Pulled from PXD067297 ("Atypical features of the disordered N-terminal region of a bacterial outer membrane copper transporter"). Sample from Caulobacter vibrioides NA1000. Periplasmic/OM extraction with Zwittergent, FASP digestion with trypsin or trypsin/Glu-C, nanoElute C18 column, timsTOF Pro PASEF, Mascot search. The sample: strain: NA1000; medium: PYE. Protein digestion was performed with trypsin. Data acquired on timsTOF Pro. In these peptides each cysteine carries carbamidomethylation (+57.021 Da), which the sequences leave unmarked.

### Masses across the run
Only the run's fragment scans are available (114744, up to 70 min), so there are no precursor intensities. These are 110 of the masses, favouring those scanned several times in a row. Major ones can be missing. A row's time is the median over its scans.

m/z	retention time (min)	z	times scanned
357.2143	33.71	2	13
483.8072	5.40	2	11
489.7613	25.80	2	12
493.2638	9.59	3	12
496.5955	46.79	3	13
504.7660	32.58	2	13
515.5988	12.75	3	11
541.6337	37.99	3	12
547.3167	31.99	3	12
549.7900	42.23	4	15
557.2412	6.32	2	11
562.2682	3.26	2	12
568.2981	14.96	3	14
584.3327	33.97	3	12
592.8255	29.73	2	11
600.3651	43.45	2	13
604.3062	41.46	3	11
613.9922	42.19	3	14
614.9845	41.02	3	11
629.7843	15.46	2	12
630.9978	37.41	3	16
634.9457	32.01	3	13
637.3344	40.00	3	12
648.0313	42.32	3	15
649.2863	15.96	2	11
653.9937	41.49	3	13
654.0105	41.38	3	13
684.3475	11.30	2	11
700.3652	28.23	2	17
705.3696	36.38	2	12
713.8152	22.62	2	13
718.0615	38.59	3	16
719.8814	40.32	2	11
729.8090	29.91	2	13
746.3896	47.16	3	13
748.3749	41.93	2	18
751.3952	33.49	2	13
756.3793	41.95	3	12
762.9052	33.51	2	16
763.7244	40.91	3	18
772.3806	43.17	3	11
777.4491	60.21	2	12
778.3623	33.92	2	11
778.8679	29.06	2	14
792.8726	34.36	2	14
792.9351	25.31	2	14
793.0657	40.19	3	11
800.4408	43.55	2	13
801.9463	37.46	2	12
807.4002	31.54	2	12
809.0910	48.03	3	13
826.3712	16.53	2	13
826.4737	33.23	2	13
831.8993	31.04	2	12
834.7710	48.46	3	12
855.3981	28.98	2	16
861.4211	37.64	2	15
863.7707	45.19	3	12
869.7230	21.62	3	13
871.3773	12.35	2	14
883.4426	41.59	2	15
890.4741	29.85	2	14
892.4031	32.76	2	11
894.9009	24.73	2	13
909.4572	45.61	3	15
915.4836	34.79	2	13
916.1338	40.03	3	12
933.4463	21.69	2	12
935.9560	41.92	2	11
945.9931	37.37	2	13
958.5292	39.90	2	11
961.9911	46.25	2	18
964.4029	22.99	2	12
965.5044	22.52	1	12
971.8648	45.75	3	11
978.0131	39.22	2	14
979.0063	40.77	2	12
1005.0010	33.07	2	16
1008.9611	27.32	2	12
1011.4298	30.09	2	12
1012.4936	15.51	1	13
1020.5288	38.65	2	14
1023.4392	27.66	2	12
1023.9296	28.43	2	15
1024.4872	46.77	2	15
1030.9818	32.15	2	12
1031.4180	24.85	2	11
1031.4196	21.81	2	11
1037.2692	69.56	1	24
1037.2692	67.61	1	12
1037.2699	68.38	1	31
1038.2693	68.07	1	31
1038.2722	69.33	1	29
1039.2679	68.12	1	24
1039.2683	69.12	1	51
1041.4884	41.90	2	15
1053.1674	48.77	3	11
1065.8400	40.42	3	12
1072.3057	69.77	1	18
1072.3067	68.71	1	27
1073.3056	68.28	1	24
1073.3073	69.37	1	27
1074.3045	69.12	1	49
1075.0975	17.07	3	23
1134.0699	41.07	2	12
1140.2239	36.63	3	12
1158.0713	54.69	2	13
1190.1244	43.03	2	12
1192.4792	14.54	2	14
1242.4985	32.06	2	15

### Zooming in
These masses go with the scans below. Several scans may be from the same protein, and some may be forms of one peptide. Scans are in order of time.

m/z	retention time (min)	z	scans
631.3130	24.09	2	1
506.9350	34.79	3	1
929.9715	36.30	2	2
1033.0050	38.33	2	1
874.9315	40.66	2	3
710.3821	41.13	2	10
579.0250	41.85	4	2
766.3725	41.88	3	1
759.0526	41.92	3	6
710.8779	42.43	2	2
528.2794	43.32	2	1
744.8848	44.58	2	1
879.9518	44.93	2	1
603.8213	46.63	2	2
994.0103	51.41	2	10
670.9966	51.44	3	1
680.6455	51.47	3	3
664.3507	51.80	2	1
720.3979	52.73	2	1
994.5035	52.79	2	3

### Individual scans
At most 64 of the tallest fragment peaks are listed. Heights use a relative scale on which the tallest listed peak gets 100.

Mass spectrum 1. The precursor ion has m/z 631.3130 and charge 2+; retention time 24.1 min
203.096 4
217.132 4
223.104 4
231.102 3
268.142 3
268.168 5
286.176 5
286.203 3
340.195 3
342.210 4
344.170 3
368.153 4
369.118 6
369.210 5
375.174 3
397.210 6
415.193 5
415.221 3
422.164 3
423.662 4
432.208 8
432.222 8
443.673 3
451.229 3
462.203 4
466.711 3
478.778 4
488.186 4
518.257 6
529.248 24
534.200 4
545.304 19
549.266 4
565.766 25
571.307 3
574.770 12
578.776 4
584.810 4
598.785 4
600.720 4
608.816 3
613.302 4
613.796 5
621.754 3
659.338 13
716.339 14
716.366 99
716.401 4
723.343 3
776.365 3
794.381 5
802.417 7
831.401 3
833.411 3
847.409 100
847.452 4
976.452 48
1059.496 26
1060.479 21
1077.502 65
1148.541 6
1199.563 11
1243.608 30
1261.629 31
Assignment: LATEMGNLQER
Conf.: near certain
Explained peaks:
m/z 268.17: b3-H2O
m/z 286.18: b3
m/z 397.21: b4-H2O
m/z 415.19: y3-NH3
m/z 415.22: b4
m/z 432.22: y3
m/z 545.30: y4
m/z 565.77: y10-H2O 2+
m/z 574.77: y10 2+
m/z 659.34: y5
m/z 716.37: y6
m/z 847.41: y7
m/z 976.45: y8
m/z 1059.50: y9-H2O
m/z 1060.48: y9-NH3
m/z 1077.50: y9
m/z 1148.54: y10
m/z 1261.63: p

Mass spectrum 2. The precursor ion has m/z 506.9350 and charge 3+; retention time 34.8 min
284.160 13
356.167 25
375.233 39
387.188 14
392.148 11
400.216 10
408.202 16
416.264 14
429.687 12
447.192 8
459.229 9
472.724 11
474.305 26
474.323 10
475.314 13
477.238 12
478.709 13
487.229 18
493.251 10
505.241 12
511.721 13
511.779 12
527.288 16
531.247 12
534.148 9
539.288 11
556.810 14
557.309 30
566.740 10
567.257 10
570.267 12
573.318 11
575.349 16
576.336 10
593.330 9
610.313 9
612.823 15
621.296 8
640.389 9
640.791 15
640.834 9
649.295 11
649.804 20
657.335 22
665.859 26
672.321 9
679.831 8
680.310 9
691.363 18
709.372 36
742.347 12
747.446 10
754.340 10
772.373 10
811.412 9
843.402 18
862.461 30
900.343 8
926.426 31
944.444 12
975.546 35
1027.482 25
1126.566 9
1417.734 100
Assignment: TSFAHLDATTVLSR
Conf.: near certain
Explained peaks:
m/z 375.23: y3
m/z 472.72: b9 2+
m/z 474.31: y4
m/z 556.81: y10 2+
m/z 575.35: y5
m/z 657.34: b6
m/z 665.86: y12 2+
m/z 709.37: y13 2+
m/z 747.45: y7
m/z 754.34: b7-H2O
m/z 772.37: b7
m/z 843.40: b8
m/z 862.46: y8
m/z 926.43: b9-H2O
m/z 944.44: b9
m/z 975.55: y9
m/z 1027.48: b10-H2O
m/z 1126.57: b11-H2O
m/z 1417.73: y13

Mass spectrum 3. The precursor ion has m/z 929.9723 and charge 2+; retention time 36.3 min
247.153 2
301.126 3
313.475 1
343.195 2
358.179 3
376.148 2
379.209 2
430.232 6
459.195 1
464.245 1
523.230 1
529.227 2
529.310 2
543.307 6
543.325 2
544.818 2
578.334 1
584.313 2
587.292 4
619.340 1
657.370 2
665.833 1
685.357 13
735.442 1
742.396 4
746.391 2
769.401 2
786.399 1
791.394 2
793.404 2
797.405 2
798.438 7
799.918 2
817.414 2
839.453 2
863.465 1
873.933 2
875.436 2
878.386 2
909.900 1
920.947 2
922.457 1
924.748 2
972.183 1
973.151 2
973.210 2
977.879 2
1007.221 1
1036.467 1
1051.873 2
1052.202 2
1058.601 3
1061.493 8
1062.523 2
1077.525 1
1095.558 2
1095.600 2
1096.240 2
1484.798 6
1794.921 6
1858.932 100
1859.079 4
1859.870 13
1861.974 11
Assignment: IM[Oxidation]DPLVIGEEHYTVAR
Conf.: very likely
Explained peaks:
m/z 376.15: b3
m/z 685.36: b6
m/z 742.40: y13 2+
m/z 746.39: y6
m/z 791.39: y14-NH3 2+
m/z 798.44: b7
m/z 799.92: y14 2+
m/z 875.44: y7
m/z 1061.49: y9
m/z 1858.93: p

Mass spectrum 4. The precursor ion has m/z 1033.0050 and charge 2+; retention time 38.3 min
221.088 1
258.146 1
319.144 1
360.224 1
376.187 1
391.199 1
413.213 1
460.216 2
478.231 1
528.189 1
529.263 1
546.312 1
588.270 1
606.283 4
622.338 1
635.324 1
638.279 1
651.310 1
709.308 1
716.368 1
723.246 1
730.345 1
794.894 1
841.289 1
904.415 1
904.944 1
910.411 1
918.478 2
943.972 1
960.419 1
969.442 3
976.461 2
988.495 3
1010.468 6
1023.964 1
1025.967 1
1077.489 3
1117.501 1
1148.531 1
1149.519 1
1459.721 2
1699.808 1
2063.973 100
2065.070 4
Compared with scan 1, the neutral mass is about 803.38 Da heavier. The peaks in common include that scan's y6, y8, y9 and y10.
Assignment: SAVGYQPTLATEMGNLQER
Conf.: very likely
Explained peaks:
m/z 258.15: b3
m/z 460.22: b5-H2O
m/z 478.23: b5
m/z 588.27: b6-H2O
m/z 606.28: b6
m/z 716.37: y6
m/z 976.46: y8
m/z 988.50: b10
m/z 1077.49: y9
m/z 1148.53: y10
m/z 1459.72: y13

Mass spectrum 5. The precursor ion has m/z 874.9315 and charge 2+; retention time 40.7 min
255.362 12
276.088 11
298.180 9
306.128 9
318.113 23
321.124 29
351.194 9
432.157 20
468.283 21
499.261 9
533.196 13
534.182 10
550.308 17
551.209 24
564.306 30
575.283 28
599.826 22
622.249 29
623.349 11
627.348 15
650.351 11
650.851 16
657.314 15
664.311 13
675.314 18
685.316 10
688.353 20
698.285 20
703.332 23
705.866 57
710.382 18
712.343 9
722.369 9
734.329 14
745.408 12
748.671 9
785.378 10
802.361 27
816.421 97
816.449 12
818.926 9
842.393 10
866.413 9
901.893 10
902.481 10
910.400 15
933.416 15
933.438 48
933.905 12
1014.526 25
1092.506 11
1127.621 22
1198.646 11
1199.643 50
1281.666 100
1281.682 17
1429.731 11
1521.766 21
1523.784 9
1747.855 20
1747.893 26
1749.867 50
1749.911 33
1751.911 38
Assignment: IPSAVGYQPTLATEMGN
Conf.: near certain
Explained peaks:
m/z 298.18: b3
m/z 318.11: int(EMG)
m/z 321.12: y3
m/z 432.16: y4-H2O
m/z 468.28: b5
m/z 533.20: y5-H2O
m/z 534.18: y5-NH3
m/z 551.21: y5
m/z 575.28: int(PSAVGY)
m/z 622.25: y6
m/z 688.35: b7
m/z 816.42: b8
m/z 866.41: p-NH3 2+
m/z 933.44: y9
m/z 1014.53: b10
m/z 1127.62: b11
m/z 1198.65: b12
m/z 1281.68: b13-H2O

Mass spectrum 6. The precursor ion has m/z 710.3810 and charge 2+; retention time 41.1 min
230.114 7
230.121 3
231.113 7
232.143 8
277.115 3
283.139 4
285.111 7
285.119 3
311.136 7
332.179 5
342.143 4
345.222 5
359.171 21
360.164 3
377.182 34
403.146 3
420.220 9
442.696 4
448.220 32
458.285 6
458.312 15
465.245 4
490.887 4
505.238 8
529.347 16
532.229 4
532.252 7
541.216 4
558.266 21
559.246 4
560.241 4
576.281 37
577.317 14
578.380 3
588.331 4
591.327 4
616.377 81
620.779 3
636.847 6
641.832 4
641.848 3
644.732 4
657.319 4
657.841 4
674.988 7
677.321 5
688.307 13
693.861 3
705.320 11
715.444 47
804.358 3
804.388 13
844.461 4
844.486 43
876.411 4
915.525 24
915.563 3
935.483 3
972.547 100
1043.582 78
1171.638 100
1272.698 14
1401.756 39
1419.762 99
Assignment: FTQAGAEVSALLGR
Conf.: near certain
Explained peaks:
m/z 230.11: int(TQ)
m/z 231.11: b2-H2O
m/z 232.14: y2
m/z 345.22: y3
m/z 359.17: b3-H2O
m/z 377.18: b3
m/z 448.22: b4
m/z 458.31: y4
m/z 505.24: b5
m/z 529.35: y5
m/z 558.27: b6-H2O
m/z 559.25: b6-NH3
m/z 576.28: b6
m/z 577.32: y12-H2O 2+
m/z 616.38: y6
m/z 636.85: y13 2+
m/z 677.32: a7
m/z 705.32: b7
m/z 715.44: y7
m/z 804.39: b8
m/z 844.49: y8
m/z 915.53: y9
m/z 972.55: y10
m/z 1043.58: y11
m/z 1171.64: y12
m/z 1272.70: y13
m/z 1419.76: p

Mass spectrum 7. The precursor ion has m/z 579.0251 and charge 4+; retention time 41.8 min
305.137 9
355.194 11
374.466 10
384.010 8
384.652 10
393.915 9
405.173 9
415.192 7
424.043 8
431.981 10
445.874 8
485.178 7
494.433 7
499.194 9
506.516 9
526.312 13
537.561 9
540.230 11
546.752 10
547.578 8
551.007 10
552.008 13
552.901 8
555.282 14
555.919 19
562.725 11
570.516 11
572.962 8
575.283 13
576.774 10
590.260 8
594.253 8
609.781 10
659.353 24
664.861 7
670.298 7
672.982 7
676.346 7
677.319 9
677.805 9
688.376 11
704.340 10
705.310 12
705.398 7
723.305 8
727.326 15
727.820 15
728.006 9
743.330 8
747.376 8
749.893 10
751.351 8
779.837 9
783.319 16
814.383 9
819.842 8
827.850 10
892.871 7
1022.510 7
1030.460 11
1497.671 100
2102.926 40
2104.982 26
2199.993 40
Assignment: no reliable match

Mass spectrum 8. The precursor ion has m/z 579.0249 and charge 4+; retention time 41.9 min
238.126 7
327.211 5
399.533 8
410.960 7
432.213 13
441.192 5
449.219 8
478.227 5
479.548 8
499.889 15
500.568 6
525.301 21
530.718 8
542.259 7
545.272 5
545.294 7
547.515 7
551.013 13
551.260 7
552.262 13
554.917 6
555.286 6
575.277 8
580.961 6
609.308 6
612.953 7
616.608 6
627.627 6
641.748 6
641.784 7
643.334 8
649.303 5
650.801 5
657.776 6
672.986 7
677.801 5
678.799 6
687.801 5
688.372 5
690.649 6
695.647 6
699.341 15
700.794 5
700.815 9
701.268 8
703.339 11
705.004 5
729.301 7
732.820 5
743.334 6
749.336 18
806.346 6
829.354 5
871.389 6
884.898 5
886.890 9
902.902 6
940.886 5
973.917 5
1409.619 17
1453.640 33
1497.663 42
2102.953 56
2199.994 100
Assignment: IPSAVGYQPTLATEMGNLQER with a calcium ion in place of two protons (+37.947 Da); the site is not settled
Conf.: toss-up
Explained peaks:
m/z 432.21: y3
m/z 525.30: b6
m/z 545.29: y4
m/z 575.28: int(PSAVGY)
m/z 641.78: y11-NH3 2+
m/z 688.37: b7
m/z 699.34: y6-NH3
m/z 700.82: y12 2+
m/z 749.34: y13 2+
m/z 1497.66: y13
m/z 2102.95: y19
m/z 2199.99: y20

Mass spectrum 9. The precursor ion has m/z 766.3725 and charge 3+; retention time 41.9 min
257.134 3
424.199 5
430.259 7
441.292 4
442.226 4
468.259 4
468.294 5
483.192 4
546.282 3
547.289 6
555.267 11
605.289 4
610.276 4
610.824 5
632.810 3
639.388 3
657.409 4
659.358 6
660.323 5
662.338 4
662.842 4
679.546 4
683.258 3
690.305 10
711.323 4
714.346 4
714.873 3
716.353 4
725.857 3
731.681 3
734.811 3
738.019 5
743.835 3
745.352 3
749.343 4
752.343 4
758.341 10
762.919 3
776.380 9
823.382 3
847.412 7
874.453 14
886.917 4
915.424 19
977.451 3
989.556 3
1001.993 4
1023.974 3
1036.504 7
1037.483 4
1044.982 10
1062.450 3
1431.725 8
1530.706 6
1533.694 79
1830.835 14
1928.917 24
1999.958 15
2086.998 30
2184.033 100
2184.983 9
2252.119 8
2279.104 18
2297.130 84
Assignment: not identified

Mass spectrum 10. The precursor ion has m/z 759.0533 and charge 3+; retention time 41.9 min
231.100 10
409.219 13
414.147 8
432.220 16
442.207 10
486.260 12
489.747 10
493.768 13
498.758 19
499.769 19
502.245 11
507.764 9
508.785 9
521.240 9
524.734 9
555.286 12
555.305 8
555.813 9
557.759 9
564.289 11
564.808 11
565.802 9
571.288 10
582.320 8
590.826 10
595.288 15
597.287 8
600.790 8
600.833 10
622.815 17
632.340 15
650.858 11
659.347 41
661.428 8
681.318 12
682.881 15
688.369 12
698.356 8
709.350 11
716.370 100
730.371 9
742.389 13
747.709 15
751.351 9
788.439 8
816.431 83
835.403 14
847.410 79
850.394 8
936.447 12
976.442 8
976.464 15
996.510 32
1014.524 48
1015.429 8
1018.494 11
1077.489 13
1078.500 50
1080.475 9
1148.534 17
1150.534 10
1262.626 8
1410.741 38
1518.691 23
Against scan 4, the neutral mass is about 210.14 Da heavier. Recurring here: that scan's y6, y8, y9 and y10. Shifted by that mass: that scan's b5 to 688.37 (b7 here), b6 to 816.43 (b8 here).
Assignment: IPSAVGYQPTLATEMGNLQER
Conf.: near certain
Explained peaks:
m/z 231.10: int(TE)
m/z 432.22: y3
m/z 659.35: y5
m/z 688.37: b7
m/z 698.36: y6-H2O
m/z 716.37: y6
m/z 730.37: y13 2+
m/z 816.43: b8
m/z 847.41: y7
m/z 976.44: y8
m/z 996.51: b10-H2O
m/z 1014.52: b10
m/z 1077.49: y9
m/z 1148.53: y10
m/z 1410.74: b14-H2O

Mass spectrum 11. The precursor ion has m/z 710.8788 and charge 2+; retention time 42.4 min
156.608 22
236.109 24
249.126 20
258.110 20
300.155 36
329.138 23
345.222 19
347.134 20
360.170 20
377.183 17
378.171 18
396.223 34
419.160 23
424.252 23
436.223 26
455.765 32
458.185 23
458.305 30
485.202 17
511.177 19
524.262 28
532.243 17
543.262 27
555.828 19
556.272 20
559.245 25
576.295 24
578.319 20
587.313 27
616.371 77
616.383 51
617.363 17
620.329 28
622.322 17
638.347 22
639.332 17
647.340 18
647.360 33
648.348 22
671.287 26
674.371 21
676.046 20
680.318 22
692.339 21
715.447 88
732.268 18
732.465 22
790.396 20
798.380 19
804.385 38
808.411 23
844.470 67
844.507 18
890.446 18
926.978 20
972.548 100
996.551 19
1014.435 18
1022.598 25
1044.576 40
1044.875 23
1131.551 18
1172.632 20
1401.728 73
Assignment: unidentified

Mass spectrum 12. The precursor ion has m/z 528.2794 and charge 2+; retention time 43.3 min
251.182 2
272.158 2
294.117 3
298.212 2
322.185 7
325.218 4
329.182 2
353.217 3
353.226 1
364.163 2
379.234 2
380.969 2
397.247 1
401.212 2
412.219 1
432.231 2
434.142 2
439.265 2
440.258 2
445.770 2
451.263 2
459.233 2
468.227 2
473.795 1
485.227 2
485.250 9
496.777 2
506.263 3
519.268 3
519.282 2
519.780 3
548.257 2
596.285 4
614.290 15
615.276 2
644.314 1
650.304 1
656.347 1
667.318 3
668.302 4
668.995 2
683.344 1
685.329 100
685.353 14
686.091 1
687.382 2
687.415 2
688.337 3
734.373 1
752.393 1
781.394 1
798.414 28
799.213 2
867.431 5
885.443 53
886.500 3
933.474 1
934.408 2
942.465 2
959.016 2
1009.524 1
Assignment: GLSIAEYFR
Conf.: near certain
Explained peaks:
m/z 272.16: int(SIA)
m/z 322.19: y2
m/z 353.22: b4-H2O
m/z 468.23: y3-NH3
m/z 485.25: y3
m/z 519.27: p-H2O 2+
m/z 596.29: y4-H2O
m/z 614.29: y4
m/z 667.32: y5-H2O
m/z 668.30: y5-NH3
m/z 685.33: y5
m/z 734.37: b7
m/z 781.39: y6-NH3
m/z 798.41: y6
m/z 867.43: y7-H2O
m/z 885.44: y7

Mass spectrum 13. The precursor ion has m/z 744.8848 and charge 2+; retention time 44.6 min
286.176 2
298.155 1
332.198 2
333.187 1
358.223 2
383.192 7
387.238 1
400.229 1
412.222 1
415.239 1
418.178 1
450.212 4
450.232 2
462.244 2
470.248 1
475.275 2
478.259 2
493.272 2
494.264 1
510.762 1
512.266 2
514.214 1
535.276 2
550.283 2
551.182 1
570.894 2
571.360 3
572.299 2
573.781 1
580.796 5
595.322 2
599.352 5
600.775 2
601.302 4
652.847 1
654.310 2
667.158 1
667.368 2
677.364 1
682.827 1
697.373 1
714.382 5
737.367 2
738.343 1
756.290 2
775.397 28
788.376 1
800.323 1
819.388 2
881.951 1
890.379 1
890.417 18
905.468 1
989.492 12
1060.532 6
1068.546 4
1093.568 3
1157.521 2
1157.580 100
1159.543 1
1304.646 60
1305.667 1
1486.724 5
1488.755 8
Assignment: AIFPAVDPLDSTSR
Conf.: near certain
Explained peaks:
m/z 332.20: b3
m/z 383.19: int(PAVD)
m/z 450.23: y4
m/z 571.36: a6
m/z 599.35: b6
m/z 714.38: b7
m/z 775.40: y7
m/z 890.42: y8
m/z 989.49: y9
m/z 1060.53: y10
m/z 1157.58: y11
m/z 1304.65: y12

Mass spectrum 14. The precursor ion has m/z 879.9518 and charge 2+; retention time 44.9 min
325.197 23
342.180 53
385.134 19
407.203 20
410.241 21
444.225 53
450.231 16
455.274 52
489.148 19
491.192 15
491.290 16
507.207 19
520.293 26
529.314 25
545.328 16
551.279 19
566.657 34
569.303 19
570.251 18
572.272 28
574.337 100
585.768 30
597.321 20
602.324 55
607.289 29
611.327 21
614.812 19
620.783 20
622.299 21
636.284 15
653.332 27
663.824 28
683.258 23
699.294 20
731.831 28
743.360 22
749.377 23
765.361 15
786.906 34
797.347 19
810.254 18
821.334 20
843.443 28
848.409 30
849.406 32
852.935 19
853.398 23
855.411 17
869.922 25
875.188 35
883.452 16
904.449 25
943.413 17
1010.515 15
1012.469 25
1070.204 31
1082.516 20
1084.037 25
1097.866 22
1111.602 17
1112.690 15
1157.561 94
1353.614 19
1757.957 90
Assignment: AAQAIFPAVDPLDSTSR
Conf.: long shot
Explained peaks:
m/z 342.18: b4
m/z 450.23: y4
m/z 574.34: a6
m/z 602.32: b6
m/z 1157.56: y11

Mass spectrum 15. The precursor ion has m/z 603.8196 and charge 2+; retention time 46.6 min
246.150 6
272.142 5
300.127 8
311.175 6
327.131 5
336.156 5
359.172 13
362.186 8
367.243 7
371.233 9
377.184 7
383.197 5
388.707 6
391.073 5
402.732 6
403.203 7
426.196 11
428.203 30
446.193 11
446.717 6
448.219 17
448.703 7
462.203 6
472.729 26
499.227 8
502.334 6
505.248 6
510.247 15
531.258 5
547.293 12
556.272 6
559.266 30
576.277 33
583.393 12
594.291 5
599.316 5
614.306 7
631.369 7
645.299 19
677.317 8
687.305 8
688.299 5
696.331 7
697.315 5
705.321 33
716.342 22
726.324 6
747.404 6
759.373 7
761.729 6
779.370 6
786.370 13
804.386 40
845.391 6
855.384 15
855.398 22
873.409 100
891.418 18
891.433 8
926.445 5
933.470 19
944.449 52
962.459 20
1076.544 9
Relative to scan 6, the neutral mass is about 213.12 Da lighter. Shared peaks include that scan's b3, b4, b5, b6, b7 and b8. Moved by the same mass: scan 6's y7 to 502.33 (y5 here), y8 to 631.37 (y6 here).
Assignment: FTQAGAEVSALL
Conf.: near certain
Explained peaks:
m/z 359.17: b3-H2O
m/z 377.18: b3
m/z 448.22: b4
m/z 502.33: y5
m/z 505.25: b5
m/z 576.28: b6
m/z 631.37: y6
m/z 687.31: b7-H2O
m/z 688.30: b7-NH3
m/z 705.32: b7
m/z 786.37: b8-H2O
m/z 804.39: b8
m/z 873.41: b9-H2O
m/z 891.42: b9
m/z 944.45: b10-H2O
m/z 962.46: b10

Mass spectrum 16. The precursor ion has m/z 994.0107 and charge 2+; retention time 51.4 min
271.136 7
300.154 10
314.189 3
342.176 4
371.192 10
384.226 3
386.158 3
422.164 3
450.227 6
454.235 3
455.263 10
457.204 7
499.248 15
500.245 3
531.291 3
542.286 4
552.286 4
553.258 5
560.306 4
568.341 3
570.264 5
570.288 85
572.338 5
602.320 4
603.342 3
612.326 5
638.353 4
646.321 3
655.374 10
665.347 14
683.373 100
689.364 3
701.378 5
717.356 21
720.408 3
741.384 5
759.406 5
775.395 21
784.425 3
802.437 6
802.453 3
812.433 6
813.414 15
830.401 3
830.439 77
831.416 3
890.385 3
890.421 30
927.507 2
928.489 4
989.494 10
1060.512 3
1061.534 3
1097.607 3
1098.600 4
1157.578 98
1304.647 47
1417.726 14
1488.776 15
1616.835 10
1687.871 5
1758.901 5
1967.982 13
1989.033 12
Against scan 13, this peptide measures about 498.25 Da heavier. Shared peaks include that scan's y4, y7, y8, y9, y10, y11 and y12. Moved by the same mass: scan 13's b3 to 830.44 (b8 here), b6 to 1097.61 (b11 here).
Assignment: DIAAQAIFPAVDPLDSTSR
Conf.: near certain
Explained peaks:
m/z 300.15: b3
m/z 342.18: int(AAQA)
m/z 371.19: b4
m/z 384.23: int(IAAQ)
m/z 450.23: y4
m/z 499.25: b5
m/z 552.29: b6-H2O
m/z 553.26: b6-NH3
m/z 570.29: b6
m/z 655.37: a7
m/z 683.37: b7
m/z 775.40: y7
m/z 812.43: b8-H2O
m/z 813.41: b8-NH3
m/z 830.44: b8
m/z 890.42: y8
m/z 927.51: b9
m/z 989.49: y9
m/z 1060.51: y10
m/z 1097.61: b11
m/z 1157.58: y11
m/z 1304.65: y12
m/z 1417.73: y13
m/z 1488.78: y14
m/z 1616.84: y15
m/z 1687.87: y16
m/z 1758.90: y17

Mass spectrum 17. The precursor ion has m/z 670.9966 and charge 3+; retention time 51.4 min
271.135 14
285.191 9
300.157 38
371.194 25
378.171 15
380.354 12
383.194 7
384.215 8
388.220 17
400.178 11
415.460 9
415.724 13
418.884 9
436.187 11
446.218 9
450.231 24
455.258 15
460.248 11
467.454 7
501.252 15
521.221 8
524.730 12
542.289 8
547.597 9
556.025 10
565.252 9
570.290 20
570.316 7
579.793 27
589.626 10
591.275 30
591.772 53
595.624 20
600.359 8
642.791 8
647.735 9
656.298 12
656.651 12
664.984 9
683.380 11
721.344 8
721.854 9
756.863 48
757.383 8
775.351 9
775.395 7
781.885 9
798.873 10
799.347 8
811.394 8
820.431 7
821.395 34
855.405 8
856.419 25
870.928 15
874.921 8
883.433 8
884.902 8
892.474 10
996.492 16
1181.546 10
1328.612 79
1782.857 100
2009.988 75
Relative to scan 16, the neutral mass is about 23.96 Da heavier. Shared peaks include scan 16's b3, b4, b6, b7, y4 and y7. Moved by the same mass: that scan's y11 to 1181.55, y12 to 1328.61, y17 to 1782.86.
Assignment: DIAAQAIFPAVDPLDSTSR with an aluminium ion in place of three protons (+23.958 Da); the site is not settled
Conf.: very likely
Explained peaks:
m/z 300.16: b3
m/z 371.19: b4
m/z 450.23: y4
m/z 565.25: y5
m/z 570.29: b6
m/z 591.28: y11 2+
m/z 656.30: y12-NH3 2+
m/z 664.98: p-H2O 3+
m/z 683.38: b7
m/z 721.34: y13 2+
m/z 756.86: y14 2+
m/z 757.38: y7-H2O
m/z 775.40: y7
m/z 856.42: y16 2+
m/z 883.43: y17-NH3 2+
m/z 1181.55: y11
m/z 1328.61: y12
m/z 1782.86: y17

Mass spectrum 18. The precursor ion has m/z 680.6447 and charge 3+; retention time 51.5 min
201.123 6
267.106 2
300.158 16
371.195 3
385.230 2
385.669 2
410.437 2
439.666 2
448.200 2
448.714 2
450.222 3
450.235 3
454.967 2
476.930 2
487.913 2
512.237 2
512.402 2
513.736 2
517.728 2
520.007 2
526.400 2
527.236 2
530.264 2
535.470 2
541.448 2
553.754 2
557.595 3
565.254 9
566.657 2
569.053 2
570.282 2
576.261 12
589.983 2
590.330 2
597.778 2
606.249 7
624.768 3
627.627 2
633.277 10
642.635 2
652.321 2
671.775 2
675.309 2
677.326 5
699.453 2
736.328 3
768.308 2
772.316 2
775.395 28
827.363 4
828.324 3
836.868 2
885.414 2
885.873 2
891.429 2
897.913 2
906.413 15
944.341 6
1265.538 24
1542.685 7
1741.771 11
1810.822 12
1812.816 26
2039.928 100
Assignment: DIAAQAIFPAVDPLDSTSR with an iron(III) ion in place of three protons (+52.911 Da); the site is not settled
Conf.: toss-up
Explained peaks:
m/z 201.12: a2
m/z 300.16: b3
m/z 371.20: b4
m/z 450.24: y4
m/z 565.25: y5
m/z 570.28: b6
m/z 775.40: y7
m/z 897.91: y17-NH3 2+
m/z 906.41: y17 2+
m/z 1265.54: b12
m/z 2039.93: p

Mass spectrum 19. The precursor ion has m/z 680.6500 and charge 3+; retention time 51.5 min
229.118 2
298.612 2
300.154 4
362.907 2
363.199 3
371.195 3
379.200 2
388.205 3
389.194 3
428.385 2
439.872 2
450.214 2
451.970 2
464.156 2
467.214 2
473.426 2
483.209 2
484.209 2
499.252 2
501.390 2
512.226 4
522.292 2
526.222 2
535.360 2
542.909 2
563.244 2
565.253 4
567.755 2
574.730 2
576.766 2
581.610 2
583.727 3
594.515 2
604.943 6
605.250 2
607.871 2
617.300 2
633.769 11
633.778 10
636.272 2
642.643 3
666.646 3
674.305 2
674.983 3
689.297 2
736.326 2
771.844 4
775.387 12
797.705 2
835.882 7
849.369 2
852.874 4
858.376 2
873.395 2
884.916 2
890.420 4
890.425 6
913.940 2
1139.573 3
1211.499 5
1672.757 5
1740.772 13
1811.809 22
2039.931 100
Assignment: not identified

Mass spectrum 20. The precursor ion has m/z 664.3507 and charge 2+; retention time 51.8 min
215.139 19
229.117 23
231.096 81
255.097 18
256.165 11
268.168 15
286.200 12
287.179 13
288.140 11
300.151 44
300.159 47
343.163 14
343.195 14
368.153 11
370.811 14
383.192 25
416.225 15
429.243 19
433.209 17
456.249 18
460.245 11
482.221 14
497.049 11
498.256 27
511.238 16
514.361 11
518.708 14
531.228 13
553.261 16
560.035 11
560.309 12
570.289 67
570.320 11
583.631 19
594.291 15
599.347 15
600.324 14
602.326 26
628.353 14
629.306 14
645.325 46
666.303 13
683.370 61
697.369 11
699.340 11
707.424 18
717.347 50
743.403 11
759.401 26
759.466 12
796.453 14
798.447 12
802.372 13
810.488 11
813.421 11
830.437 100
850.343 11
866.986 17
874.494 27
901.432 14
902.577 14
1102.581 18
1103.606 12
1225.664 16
Relative to scan 16, this peptide measures about 659.32 Da lighter. Shared peaks include scan 16's b3, b6, b7 and b8. Shifted by that mass: that scan's y8 to 231.10 (y2 here), y11 to 498.26 (y5 here), y12 to 645.33 (y6 here).
Assignment: DIAAQAIFPAVDP
Conf.: near certain
Explained peaks:
m/z 229.12: b2
m/z 231.10: y2
m/z 256.17: int(IAA)
m/z 300.16: b3
m/z 383.19: y4-H2O
m/z 482.22: b5-NH3
m/z 498.26: y5
m/z 553.26: b6-NH3
m/z 570.29: b6
m/z 645.33: y6
m/z 683.37: b7
m/z 813.42: b8-NH3
m/z 830.44: b8

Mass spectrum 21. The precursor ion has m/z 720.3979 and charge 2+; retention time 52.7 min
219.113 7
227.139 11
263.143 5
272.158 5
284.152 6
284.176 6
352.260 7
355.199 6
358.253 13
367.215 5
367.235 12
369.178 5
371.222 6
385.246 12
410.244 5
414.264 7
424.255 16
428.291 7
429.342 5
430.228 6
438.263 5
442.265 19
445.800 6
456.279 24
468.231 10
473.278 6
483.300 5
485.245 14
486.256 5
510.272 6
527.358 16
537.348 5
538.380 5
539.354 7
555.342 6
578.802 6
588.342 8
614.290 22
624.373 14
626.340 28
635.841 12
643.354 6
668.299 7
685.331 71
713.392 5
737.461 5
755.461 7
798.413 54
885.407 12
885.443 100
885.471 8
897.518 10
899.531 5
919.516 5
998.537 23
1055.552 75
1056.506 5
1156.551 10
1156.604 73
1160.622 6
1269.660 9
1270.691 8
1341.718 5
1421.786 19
Against scan 12, this peptide measures about 384.24 Da heavier. Recurring here: scan 12's y3, y4, y5, y6 and y7.
Assignment: VALTGLSIAEYFR
Conf.: near certain
Explained peaks:
m/z 272.16: int(LTG)
m/z 367.24: b4-H2O
m/z 385.25: b4
m/z 424.26: b5-H2O
m/z 442.27: b5
m/z 468.23: y3-NH3
m/z 485.25: y3
m/z 527.36: a6
m/z 537.35: b6-H2O
m/z 555.34: b6
m/z 578.80: y10 2+
m/z 614.29: y4
m/z 624.37: b7-H2O
m/z 626.34: y11-H2O 2+
m/z 668.30: y5-NH3
m/z 685.33: y5
m/z 737.46: b8-H2O
m/z 755.46: b8
m/z 798.41: y6
m/z 885.44: y7
m/z 998.54: y8
m/z 1055.55: y9
m/z 1156.60: y10
m/z 1269.66: y11

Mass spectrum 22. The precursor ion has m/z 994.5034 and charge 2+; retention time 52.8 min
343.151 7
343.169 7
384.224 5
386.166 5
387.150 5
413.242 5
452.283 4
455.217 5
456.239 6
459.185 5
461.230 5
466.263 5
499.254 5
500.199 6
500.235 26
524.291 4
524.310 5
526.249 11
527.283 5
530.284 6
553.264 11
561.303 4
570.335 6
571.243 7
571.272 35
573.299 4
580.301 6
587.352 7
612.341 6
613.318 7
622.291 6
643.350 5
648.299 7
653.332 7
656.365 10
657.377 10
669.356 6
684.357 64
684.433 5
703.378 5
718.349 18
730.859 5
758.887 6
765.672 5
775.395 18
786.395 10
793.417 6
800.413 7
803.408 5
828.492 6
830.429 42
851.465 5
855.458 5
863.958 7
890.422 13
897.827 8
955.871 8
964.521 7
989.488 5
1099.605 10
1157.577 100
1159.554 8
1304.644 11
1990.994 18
Compared with scan 16, the neutral mass is about 0.99 Da heavier. Shared peaks include scan 16's y7, y8, y9, y11 and y12. Moved by the same mass: that scan's b5 to 500.24, b6 to 571.27, b7 to 684.36.
Assignment: DIAAQ[Deamidated]AIFPAVDPLDSTSR
Conf.: very likely
Explained peaks:
m/z 500.24: b5
m/z 553.26: b6-H2O
m/z 571.27: b6
m/z 656.37: a7
m/z 684.36: b7
m/z 775.40: y7
m/z 890.42: y8
m/z 989.49: y9
m/z 1157.58: y11
m/z 1304.64: y12

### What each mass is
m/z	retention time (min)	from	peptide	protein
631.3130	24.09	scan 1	LATEMGNLQER	atpD
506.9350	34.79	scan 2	TSFAHLDATTVLSR	atpD
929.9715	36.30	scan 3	IM[Oxidation]DPLVIGEEHYTVAR	atpD
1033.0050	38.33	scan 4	SAVGYQPTLATEMGNLQER	atpD
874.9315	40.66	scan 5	IPSAVGYQPTLATEMGN	atpD
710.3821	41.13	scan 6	FTQAGAEVSALLGR	atpD
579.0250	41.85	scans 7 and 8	IPSAVGYQPTLATEMGNLQER with a calcium ion in place of two protons (+37.947 Da); the site is not settled (only a guess)	atpD, if the peptide is right
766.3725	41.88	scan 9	unassigned	-
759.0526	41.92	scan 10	IPSAVGYQPTLATEMGNLQER	atpD
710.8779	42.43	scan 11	unassigned	-
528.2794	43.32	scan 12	GLSIAEYFR	atpD
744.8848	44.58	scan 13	AIFPAVDPLDSTSR	atpD
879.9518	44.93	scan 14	AAQAIFPAVDPLDSTSR (only a guess)	atpD, if the peptide is right
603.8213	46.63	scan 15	FTQAGAEVSALL	atpD
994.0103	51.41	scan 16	DIAAQAIFPAVDPLDSTSR	atpD
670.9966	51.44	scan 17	DIAAQAIFPAVDPLDSTSR with an aluminium ion in place of three protons (+23.958 Da); the site is not settled	atpD
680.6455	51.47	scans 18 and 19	DIAAQAIFPAVDPLDSTSR with an iron(III) ion in place of three protons (+52.911 Da) (unlocalised) (only a guess)	atpD, if the peptide is right
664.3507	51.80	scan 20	DIAAQAIFPAVDP	atpD
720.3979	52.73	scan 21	VALTGLSIAEYFR	atpD
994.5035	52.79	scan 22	DIAAQ[Deamidated]AIFPAVDPLDSTSR	atpD

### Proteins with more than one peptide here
- Scans 1, 2, 3, 4, 5, 6, 10, 12, 13, 15, 16, 17, 20, 21 and 22: 13 peptides of ATP synthase subunit beta (atpD, Q9A2V9). These scans cover residues 294-306, 323-357 and 386-434 of its 539 residues. Scans 8, 14 and 18 may belong here too.